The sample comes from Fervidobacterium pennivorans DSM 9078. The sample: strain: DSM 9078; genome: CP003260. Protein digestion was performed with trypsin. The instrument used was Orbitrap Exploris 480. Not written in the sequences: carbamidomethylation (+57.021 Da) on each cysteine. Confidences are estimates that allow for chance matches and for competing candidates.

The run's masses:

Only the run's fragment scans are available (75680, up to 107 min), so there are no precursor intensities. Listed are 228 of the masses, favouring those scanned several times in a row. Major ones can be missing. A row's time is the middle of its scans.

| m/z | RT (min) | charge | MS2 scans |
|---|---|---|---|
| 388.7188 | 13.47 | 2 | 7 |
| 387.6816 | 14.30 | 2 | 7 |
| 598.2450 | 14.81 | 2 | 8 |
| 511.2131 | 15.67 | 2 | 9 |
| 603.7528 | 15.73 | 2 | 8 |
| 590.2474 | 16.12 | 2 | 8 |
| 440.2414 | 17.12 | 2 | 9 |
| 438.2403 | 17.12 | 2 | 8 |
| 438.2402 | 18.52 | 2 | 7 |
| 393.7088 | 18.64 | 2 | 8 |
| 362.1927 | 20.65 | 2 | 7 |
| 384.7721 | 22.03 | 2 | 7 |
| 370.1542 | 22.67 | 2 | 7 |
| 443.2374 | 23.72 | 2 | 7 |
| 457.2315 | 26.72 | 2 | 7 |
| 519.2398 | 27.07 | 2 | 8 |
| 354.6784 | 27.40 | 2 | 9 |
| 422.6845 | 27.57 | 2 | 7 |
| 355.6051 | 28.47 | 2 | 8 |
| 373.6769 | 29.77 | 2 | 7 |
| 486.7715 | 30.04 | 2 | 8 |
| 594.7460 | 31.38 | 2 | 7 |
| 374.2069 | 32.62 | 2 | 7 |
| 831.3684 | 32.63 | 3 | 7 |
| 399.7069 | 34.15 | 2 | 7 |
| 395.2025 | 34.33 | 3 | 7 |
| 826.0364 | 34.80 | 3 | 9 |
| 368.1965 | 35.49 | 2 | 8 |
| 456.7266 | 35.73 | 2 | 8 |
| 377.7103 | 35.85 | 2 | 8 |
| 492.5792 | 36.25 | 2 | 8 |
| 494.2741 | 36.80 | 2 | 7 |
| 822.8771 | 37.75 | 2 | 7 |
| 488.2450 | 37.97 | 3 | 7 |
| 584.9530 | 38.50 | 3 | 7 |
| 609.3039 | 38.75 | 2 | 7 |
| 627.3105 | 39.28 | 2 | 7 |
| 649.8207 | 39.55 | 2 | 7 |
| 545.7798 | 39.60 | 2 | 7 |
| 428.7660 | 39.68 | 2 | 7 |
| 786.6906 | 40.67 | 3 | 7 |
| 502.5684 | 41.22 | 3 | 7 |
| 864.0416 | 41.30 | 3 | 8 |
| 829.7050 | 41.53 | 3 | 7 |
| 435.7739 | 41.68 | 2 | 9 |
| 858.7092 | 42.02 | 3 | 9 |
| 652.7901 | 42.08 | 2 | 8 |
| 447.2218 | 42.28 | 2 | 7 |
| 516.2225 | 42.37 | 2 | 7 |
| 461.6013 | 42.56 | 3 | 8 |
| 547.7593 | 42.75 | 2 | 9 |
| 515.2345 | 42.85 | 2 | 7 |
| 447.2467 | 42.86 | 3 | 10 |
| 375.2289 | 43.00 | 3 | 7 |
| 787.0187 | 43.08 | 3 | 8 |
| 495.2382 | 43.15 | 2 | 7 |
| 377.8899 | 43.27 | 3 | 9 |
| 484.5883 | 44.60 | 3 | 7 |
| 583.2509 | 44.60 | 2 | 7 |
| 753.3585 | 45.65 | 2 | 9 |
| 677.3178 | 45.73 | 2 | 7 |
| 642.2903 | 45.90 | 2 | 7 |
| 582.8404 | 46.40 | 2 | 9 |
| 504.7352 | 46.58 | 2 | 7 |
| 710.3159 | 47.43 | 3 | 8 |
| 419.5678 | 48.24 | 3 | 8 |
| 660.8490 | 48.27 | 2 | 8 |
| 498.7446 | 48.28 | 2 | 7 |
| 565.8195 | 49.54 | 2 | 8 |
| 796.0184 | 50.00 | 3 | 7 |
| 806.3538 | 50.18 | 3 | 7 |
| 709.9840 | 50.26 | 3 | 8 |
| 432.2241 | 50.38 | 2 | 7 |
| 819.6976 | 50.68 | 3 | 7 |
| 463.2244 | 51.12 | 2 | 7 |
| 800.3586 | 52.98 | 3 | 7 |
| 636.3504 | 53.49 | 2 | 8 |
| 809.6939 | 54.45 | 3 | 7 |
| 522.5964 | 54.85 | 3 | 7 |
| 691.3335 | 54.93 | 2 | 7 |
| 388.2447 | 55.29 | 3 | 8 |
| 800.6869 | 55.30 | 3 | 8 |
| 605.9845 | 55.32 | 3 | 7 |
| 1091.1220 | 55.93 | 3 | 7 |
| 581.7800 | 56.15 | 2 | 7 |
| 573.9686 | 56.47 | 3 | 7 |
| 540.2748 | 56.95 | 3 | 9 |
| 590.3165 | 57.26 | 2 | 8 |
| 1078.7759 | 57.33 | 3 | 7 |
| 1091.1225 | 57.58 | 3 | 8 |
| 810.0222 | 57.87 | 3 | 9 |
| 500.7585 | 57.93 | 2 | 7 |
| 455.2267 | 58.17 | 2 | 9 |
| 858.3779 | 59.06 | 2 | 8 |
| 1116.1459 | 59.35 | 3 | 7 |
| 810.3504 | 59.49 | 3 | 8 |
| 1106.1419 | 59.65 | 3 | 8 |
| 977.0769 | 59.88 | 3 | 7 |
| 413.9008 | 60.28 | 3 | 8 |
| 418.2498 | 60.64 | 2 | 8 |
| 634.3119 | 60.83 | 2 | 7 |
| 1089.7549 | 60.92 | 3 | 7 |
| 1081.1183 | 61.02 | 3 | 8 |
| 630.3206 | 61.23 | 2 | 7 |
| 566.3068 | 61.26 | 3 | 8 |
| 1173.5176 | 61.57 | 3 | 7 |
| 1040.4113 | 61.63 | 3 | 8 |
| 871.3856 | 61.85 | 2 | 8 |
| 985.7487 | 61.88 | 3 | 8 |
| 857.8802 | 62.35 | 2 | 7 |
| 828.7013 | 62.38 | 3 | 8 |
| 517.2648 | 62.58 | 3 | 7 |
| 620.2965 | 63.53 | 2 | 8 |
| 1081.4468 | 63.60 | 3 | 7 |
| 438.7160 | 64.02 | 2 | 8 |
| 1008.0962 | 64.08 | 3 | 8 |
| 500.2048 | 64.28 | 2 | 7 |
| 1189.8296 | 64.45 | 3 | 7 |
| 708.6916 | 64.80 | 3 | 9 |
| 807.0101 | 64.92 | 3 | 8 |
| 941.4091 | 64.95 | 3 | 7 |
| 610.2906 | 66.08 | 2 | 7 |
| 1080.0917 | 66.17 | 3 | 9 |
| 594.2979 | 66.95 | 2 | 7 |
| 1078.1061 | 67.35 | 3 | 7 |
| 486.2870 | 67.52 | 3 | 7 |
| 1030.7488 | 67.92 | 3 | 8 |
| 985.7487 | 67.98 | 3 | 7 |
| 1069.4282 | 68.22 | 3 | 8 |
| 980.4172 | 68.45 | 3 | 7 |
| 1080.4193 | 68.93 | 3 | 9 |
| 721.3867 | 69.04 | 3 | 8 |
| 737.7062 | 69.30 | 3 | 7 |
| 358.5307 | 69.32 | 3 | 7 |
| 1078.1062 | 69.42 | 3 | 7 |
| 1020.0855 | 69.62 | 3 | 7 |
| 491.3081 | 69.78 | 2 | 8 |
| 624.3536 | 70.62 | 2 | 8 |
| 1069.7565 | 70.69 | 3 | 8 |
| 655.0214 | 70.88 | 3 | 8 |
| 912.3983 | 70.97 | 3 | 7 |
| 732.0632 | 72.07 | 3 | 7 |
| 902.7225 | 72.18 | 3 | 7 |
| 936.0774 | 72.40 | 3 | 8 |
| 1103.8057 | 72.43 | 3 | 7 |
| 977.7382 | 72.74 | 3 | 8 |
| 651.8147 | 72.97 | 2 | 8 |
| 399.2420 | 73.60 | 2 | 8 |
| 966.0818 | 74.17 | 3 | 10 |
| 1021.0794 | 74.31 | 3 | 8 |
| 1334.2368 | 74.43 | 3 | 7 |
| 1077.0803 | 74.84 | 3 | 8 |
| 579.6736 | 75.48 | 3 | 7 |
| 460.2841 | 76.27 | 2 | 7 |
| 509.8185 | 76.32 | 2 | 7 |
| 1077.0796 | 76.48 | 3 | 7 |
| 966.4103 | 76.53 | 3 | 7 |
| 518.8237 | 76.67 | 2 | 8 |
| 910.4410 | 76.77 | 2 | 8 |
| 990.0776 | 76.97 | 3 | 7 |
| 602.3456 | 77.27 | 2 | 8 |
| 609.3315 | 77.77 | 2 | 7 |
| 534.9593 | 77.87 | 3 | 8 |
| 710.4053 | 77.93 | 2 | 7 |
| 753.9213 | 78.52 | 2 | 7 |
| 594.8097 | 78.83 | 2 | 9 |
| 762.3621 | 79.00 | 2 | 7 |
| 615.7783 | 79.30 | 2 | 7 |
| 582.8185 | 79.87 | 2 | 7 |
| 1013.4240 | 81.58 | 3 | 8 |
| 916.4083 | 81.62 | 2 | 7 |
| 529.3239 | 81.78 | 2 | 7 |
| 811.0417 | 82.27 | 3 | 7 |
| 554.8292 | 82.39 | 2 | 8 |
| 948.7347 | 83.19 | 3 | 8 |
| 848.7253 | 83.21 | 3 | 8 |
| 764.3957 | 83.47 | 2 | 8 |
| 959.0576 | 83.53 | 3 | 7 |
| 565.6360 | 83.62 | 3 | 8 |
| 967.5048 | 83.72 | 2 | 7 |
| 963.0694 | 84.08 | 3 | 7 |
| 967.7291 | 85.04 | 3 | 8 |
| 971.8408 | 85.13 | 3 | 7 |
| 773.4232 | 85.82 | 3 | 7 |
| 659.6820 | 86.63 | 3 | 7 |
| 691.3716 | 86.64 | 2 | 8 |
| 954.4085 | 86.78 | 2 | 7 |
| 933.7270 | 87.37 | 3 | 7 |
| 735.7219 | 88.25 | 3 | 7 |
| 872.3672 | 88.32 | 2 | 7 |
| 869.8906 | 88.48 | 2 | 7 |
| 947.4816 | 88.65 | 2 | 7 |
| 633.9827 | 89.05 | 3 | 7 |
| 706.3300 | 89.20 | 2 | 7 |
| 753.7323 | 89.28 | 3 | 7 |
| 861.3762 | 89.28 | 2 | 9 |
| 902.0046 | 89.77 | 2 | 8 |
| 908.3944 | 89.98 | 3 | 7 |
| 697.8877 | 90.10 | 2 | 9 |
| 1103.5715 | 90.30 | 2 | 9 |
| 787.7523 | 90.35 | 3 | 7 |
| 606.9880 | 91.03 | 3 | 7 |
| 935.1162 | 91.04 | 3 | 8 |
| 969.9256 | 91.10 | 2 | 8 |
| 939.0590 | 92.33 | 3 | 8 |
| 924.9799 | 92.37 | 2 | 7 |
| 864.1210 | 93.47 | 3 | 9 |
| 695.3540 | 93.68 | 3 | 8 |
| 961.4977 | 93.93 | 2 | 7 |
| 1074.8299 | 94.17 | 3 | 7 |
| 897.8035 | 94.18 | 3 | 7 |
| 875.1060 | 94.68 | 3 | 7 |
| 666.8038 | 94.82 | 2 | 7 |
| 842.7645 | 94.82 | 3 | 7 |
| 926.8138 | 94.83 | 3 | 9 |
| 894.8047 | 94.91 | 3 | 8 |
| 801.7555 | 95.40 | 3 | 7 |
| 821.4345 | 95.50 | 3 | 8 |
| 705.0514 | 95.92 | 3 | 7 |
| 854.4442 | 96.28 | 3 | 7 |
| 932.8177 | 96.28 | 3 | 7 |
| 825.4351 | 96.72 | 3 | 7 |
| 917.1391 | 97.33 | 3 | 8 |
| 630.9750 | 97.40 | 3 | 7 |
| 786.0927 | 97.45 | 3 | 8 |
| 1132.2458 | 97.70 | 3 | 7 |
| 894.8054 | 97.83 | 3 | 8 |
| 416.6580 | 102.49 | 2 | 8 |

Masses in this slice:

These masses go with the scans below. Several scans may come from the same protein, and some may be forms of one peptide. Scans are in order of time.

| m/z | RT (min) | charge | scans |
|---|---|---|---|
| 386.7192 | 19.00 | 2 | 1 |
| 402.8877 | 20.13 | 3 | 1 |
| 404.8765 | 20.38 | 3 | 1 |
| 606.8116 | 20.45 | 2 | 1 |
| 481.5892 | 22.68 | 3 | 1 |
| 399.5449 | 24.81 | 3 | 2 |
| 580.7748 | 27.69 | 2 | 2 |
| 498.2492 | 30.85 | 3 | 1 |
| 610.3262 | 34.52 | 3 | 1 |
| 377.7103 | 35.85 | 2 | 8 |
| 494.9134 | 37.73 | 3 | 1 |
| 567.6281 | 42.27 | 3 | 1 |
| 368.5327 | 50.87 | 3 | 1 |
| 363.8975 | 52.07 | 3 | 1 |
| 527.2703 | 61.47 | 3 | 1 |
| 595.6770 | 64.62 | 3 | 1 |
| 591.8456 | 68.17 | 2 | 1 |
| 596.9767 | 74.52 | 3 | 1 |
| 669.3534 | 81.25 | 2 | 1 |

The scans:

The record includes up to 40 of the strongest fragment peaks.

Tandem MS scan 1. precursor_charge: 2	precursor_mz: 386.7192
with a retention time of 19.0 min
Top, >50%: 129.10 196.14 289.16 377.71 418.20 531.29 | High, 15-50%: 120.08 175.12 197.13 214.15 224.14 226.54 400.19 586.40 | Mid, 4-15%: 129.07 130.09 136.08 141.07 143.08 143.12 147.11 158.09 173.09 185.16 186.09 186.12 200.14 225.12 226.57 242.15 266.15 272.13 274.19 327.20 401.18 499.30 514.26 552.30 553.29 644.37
ID: not identified

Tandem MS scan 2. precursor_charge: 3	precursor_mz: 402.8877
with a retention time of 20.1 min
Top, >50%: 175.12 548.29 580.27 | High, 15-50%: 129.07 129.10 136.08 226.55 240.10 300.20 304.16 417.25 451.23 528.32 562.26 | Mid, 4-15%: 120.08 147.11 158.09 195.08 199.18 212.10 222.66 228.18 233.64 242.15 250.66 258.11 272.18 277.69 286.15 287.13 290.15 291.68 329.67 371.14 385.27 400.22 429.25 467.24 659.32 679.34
ID: KKGDVVEFER
Est. probability: 99%
Close rivals: none found
Ion assignments:
120.08  imm F
129.10  b2(2+)
158.09  y1-NH3
175.12  y1
286.15  y2-H2O
287.13  y2-NH3
304.16  y2
400.22  internal-KGDV
429.25  b4
451.23  y3
528.32  b5
562.26  y4-H2O
580.27  y4
679.34  y5

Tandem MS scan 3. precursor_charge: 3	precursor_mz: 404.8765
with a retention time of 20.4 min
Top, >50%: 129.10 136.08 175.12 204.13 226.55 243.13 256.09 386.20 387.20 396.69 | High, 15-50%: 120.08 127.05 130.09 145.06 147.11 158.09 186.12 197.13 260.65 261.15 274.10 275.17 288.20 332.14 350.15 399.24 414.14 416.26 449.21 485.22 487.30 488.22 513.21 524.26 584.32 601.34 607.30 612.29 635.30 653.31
ID: M[Oxidation]EHVVNAQLR
Est. probability: 99%
Close rivals: none found
Ion assignments:
158.09  y1-NH3
175.12  y1
288.20  y2
350.15  b3-CH4SO
399.24  y3-NH3
414.14  b3
416.26  y3
449.21  b4-CH4SO
485.22  a4
487.30  y4
513.21  b4
584.32  y5-NH3
601.34  y5

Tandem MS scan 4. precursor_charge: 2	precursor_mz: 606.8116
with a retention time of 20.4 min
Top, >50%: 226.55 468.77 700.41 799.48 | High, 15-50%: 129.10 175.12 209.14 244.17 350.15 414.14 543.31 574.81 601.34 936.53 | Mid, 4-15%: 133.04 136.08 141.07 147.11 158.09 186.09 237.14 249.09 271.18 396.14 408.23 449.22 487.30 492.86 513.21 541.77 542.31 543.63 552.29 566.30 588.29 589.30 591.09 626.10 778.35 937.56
The same neutral mass as scan 3, at another charge and at about the same time. Recurring here: that scan's b3, b4, y1, y4 and y5.
ID: M[Oxidation]EHVVNAQLR
Est. probability: 99%
Close rivals: none found
Ion assignments:
158.09  y1-NH3
175.12  y1
186.09  internal-NA
209.14  internal-HV-CO
237.14  internal-HV
249.09  a2
271.18  y2-NH3
350.15  b3-CH4SO
396.14  b3-H2O
414.14  b3
449.22  b4-CH4SO
468.77  y8(2+)
487.30  y4
513.21  b4
574.81  prec-CH4SO(2+)
601.34  y5
700.41  y6
799.48  y7
936.53  y8

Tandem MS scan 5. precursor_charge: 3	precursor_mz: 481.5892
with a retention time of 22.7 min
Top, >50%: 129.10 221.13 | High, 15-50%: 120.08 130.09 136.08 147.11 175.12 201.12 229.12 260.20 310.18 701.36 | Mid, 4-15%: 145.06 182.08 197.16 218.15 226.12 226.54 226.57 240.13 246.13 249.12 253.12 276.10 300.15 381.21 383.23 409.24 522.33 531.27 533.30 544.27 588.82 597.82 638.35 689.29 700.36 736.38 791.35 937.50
ID: TFEKGDDKIVYK
Est. probability: 99%
Close rivals: none found
Ion assignments:
120.08  imm F
129.10  y1-H2O
130.09  y1-NH3
136.08  imm Y
147.11  y1
221.13  a2
249.12  b2
310.18  y2
383.23  y6(2+)
409.24  y3
522.33  y4
533.30  y9(2+)
588.82  y10-H2O(2+)
597.82  y10(2+)
937.50  y8

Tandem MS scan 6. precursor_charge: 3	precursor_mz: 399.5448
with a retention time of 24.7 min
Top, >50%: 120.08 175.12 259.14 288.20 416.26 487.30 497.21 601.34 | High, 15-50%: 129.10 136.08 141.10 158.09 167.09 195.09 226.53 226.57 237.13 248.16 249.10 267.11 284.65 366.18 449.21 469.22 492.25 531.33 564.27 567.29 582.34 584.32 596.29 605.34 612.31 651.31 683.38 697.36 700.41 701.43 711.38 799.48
Compared with scan 3, this peptide measures about 16.00 Da lighter. The peaks in common include that scan's y1, y2, y3, y4 and y5. Shifted by that mass: scan 3's b4 to 497.21.
ID: MEHVVNAQLR
Est. probability: 99%
Close rivals: none found
Ion assignments:
158.09  y1-NH3
175.12  y1
237.13  internal-HV
249.10  internal-EH-H2O
267.11  internal-EH
288.20  y2
366.18  internal-EHV
416.26  y3
469.22  a4
487.30  y4
497.21  b4
584.32  y5-NH3
596.29  b5
601.34  y5
683.38  y6-NH3
700.41  y6
799.48  y7

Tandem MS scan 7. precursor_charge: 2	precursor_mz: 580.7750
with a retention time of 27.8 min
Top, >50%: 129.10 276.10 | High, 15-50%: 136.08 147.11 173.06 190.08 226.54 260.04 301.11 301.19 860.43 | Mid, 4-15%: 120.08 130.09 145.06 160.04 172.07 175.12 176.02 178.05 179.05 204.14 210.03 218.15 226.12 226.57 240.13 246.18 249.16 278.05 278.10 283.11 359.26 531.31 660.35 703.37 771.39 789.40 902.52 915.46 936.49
ID: DGQAEEGDLVK
Est. probability: 99%
Close rivals: none found
Ion assignments:
129.10  y1-H2O
130.09  y1-NH3
145.06  a2
147.11  y1
173.06  b2
246.18  y2
283.11  b3-H2O
301.11  b3
359.26  y3
531.31  y5
660.35  y6
771.39  y7-H2O
789.40  y7
860.43  y8

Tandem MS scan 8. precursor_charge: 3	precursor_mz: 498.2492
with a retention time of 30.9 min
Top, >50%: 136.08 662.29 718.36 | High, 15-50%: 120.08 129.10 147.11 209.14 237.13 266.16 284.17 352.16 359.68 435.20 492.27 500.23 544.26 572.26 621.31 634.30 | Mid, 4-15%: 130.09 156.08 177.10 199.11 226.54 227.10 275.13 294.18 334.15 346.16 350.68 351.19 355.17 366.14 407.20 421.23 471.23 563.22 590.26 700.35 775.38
ID: HVDFYIPEAHHK
Est. probability: 99%
Close rivals: none found
Ion assignments:
120.08  imm F
129.10  y1-H2O
130.09  y1-NH3
136.08  imm Y
147.11  y1
199.11  internal-PE-CO
209.14  a2
227.10  internal-PE
237.13  b2
266.16  y2-H2O
275.13  internal-HH
284.17  y2
334.15  b3-H2O
346.16  internal-AHH
350.68  y6-H2O(2+)
352.16  b3
359.68  y6(2+)
421.23  y3
435.20  internal-PEAH
492.27  y4
572.26  internal-PEAHH
621.31  y5
634.30  a5
662.29  b5
700.35  y6-H2O
718.36  y6
775.38  b6

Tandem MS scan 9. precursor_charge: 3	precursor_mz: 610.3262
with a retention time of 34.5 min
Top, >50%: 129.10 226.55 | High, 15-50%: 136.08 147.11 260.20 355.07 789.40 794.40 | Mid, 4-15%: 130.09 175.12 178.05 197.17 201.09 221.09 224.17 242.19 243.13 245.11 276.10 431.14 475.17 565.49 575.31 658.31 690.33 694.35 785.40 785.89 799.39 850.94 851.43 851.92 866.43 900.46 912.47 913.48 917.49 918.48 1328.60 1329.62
ID: KIAEENNIKVDAEDIK
Est. probability: 99%
Close rivals: none found
Ion assignments:
129.10  y1-H2O
130.09  y1-NH3
147.11  y1
224.17  b2-H2O
242.19  b2
260.20  y2
431.14  internal-DAED
575.31  y5
690.33  y6
694.35  y12(2+)
789.40  y7
794.40  y14(2+)
799.39  b7
850.94  y15(2+)
900.46  y8-NH3
912.47  b8
917.49  y8

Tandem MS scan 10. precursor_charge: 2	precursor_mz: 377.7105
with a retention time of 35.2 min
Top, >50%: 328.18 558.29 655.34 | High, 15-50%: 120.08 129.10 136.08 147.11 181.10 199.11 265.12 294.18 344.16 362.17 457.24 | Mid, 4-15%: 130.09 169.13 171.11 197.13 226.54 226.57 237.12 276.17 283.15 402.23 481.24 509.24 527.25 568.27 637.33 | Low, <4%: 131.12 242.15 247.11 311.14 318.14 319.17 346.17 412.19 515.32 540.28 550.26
ID: no peptide assigned

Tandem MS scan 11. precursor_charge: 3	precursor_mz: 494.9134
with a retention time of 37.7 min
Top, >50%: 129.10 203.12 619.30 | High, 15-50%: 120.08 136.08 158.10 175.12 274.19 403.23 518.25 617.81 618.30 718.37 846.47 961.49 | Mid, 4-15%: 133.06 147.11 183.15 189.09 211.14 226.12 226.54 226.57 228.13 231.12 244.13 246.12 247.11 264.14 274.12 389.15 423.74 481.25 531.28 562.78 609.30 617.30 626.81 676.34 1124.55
ID: MVQYDKVTDEVR
Est. probability: 99%
Close rivals: none found
Ion assignments:
136.08  imm Y
175.12  y1
203.12  a2
228.13  internal-VQ
231.12  b2
244.13  internal-DK
274.19  y2
403.23  y3
423.74  y7(2+)
481.25  y8(2+)
518.25  y4
562.78  y9(2+)
617.81  y10-H2O(2+)
618.30  y10-NH3(2+)
619.30  y5
626.81  y10(2+)
676.34  y11(2+)
718.37  y6
846.47  y7
961.49  y8
1124.55  y9

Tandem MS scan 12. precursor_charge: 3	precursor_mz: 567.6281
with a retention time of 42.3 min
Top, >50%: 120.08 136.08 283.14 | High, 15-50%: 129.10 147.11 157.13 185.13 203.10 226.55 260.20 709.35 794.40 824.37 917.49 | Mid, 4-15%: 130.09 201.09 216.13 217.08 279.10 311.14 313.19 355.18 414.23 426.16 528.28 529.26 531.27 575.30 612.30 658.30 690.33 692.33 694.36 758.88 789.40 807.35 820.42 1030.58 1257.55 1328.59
Relative to scan 9, this peptide measures about 128.09 Da lighter. The peaks in common include scan 9's y1, y2, y5, y6, y7, y8, y12(2+) and y14(2+).
ID: IAEENNIKVDAEDIK
Est. probability: 99%
Close rivals: none found
Ion assignments:
129.10  y1-H2O
130.09  y1-NH3
147.11  y1
157.13  a2
185.13  b2
260.20  y2
414.23  internal-KVDA
575.30  y5
690.33  y6
694.36  y12(2+)
758.88  y13(2+)
789.40  y7
794.40  y14(2+)
917.49  y8
1030.58  y9

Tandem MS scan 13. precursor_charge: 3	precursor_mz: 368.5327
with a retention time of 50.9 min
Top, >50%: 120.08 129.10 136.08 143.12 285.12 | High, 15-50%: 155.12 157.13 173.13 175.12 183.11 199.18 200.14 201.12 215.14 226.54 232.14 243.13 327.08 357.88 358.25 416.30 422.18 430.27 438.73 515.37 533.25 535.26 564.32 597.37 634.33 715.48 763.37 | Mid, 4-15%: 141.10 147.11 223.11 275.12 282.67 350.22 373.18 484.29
ID: GGILEVIHHE
Est. probability: 50%
Close rivals: GGILEVLHHE [50%]
I/L variants: identical fragment masses.
Ion assignments under the best match:
200.14  a3
285.12  y2
350.22  internal-VIH
373.18  y6-H2O(2+)
422.18  y3
438.73  y7(2+)
535.26  y4
634.33  y5
763.37  y6

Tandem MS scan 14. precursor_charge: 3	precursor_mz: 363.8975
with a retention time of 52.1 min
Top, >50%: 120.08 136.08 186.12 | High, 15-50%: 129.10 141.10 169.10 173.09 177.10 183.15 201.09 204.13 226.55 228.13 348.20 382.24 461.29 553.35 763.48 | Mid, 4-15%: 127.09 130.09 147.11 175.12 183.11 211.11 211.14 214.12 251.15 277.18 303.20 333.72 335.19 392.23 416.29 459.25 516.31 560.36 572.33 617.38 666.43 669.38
ID: INVPLHIVGK
Est. probability: 99%
Close rivals: none found
Ion assignments:
129.10  y1-H2O
130.09  y1-NH3
147.11  y1
186.12  y2-H2O
204.13  y2
211.11  b2-NH3
228.13  b2
277.18  y5(2+)
303.20  y3
333.72  y6(2+)
348.20  internal-PLH
382.24  y7(2+)
416.29  y4
461.29  internal-PLHI
553.35  y5
560.36  internal-PLHIV
617.38  internal-PLHIVG
666.43  y6
763.48  y7

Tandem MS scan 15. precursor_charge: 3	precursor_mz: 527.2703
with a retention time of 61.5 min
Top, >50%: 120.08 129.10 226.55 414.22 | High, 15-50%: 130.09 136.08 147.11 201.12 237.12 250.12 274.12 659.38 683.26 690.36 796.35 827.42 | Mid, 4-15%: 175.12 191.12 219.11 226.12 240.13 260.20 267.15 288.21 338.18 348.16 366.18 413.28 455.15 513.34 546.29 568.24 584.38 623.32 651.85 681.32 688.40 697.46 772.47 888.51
ID: NYGSEEKLIEELR
Est. probability: 90%
Close rivals: none found
Ion assignments:
136.08  imm Y
175.12  y1
250.12  a2
288.21  y2
546.29  y4
651.85  y11(2+)
659.38  y5
772.47  y6

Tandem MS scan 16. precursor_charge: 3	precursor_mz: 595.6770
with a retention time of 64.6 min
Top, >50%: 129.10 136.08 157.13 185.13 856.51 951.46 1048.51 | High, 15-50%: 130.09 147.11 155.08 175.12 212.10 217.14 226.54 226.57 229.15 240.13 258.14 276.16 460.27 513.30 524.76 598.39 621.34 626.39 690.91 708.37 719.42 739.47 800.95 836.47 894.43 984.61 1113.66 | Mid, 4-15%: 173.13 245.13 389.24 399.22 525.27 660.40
ID: IAYGPGLEKPVSLALEK
Est. probability: 99%
Close rivals: none found
Ion assignments:
129.10  y1-H2O
130.09  y1-NH3
136.08  imm Y
147.11  y1
155.08  internal-GP
157.13  a2
185.13  b2
212.10  internal-GPG
258.14  y2-H2O
276.16  y2
389.24  y3
460.27  y4
660.40  y6
690.91  y13(2+)
719.42  y14(2+)
800.95  y15(2+)
836.47  y16(2+)
856.51  y8
984.61  y9
1113.66  y10

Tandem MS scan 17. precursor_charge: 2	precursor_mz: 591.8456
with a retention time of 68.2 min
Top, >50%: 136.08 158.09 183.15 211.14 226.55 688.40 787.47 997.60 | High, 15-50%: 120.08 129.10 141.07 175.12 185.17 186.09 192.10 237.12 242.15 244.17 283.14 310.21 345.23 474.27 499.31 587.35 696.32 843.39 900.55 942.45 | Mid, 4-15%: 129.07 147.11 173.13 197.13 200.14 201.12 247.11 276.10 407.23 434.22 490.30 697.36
ID: NAPLVTIEGLR
Est. probability: 99%
Close rivals: none found
Ion assignments:
158.09  a2
173.13  internal-VT-CO
175.12  y1
183.15  internal-PL-CO
186.09  b2
201.12  internal-VT
211.14  internal-PL
283.14  b3
310.21  internal-PLV
345.23  y3
474.27  y4
490.30  y9-H2O(2+)
499.31  y9(2+)
587.35  y5
688.40  y6
787.47  y7
900.55  y8
997.60  y9

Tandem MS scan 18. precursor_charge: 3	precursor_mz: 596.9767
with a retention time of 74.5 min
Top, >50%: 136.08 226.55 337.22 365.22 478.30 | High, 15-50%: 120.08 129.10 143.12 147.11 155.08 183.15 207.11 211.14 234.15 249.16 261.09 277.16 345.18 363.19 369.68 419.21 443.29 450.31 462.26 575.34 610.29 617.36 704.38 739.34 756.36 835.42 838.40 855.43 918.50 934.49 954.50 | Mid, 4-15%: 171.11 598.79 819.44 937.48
ID: QDIRNEVVMEIVESK
Est. probability: 99%
Close rivals: none found
Ion assignments:
129.10  y1-H2O
147.11  y1
234.15  y2
345.18  y3-H2O
363.19  y3
369.68  b6-H2O(2+)
419.21  b7-H2O(2+)
462.26  y4
575.34  y5
598.79  b10-H2O(2+)
610.29  b5-NH3
704.38  y6
739.34  b6-NH3
756.36  b6
835.42  y7
838.40  b7-NH3
855.43  b7
934.49  y8
937.48  b8-NH3
954.50  b8

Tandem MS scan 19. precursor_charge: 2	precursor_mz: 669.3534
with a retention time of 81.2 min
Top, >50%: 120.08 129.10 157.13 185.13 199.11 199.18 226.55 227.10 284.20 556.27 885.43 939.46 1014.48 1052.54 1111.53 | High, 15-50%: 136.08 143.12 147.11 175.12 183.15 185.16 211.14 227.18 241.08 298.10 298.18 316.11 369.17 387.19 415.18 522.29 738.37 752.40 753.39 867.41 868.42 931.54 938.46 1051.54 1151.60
ID: ILPEFTDEFVK
Est. probability: 99%
Close rivals: none found
Ion assignments:
120.08  imm F
129.10  y1-H2O
147.11  y1
199.18  a2
227.18  b2
522.29  y4
556.27  y9(2+)
738.37  y6
885.43  y7
1014.48  y8
1111.53  y9
Likely also present: ALVLADSLEFTR (2+), giving y1 175.12, b2 185.13, b3 284.20, y6 752.40, y8 938.46, y9 1051.54

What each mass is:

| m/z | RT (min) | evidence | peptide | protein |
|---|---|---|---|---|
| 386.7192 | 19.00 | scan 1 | unassigned | - |
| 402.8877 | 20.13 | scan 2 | KKGDVVEFER | Trigger factor (H9UD67) |
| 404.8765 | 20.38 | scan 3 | M[Oxidation]EHVVNAQLR | rplY |
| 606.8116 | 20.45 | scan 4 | M[Oxidation]EHVVNAQLR | rplY |
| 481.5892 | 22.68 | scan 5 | TFEKGDDKIVYK | Trigger factor (H9UD67) |
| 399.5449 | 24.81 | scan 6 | MEHVVNAQLR | rplY |
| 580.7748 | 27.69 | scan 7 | DGQAEEGDLVK | Trigger factor (H9UD67) |
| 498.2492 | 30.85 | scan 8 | HVDFYIPEAHHK | rplY |
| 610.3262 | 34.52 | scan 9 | KIAEENNIKVDAEDIK | Trigger factor (H9UD67) |
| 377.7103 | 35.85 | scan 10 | unassigned | - |
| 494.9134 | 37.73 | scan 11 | MVQYDKVTDEVR | rplY |
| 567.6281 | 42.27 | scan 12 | IAEENNIKVDAEDIK | Trigger factor (H9UD67) |
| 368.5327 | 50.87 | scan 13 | GGILEVIHHE (I or L uncertain) | rplY |
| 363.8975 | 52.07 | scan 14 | INVPLHIVGK | rplY |
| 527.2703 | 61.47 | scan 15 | NYGSEEKLIEELR | Trigger factor (H9UD67) |
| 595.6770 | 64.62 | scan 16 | IAYGPGLEKPVSLALEK | rplY |
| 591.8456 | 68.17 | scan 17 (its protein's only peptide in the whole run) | NAPLVTIEGLR | Uncharacterized protein (H9UDW9) (rests on one peptide) |
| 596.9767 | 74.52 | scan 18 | QDIRNEVVMEIVESK | Trigger factor (H9UD67) |
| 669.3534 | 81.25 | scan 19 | ILPEFTDEFVK | Trigger factor (H9UD67) |

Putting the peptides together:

- Scans 2, 5, 7, 9, 12, 15, 18 and 19: 8 peptides of Trigger factor (Ferpe_1386, H9UD67). These scans cover residues 172-182, 220-241, 253-263, 340-352, 367-382 and 407-421 of its 443 residues.
- Scans 3, 4, 6, 8, 11, 13, 14 and 16: 6 peptides of Large ribosomal subunit protein bL25 (rplY, H9UBV0). These scans cover residues 1-10, 31-47, 84-107, 110-119 and 126-135 of its 219 residues.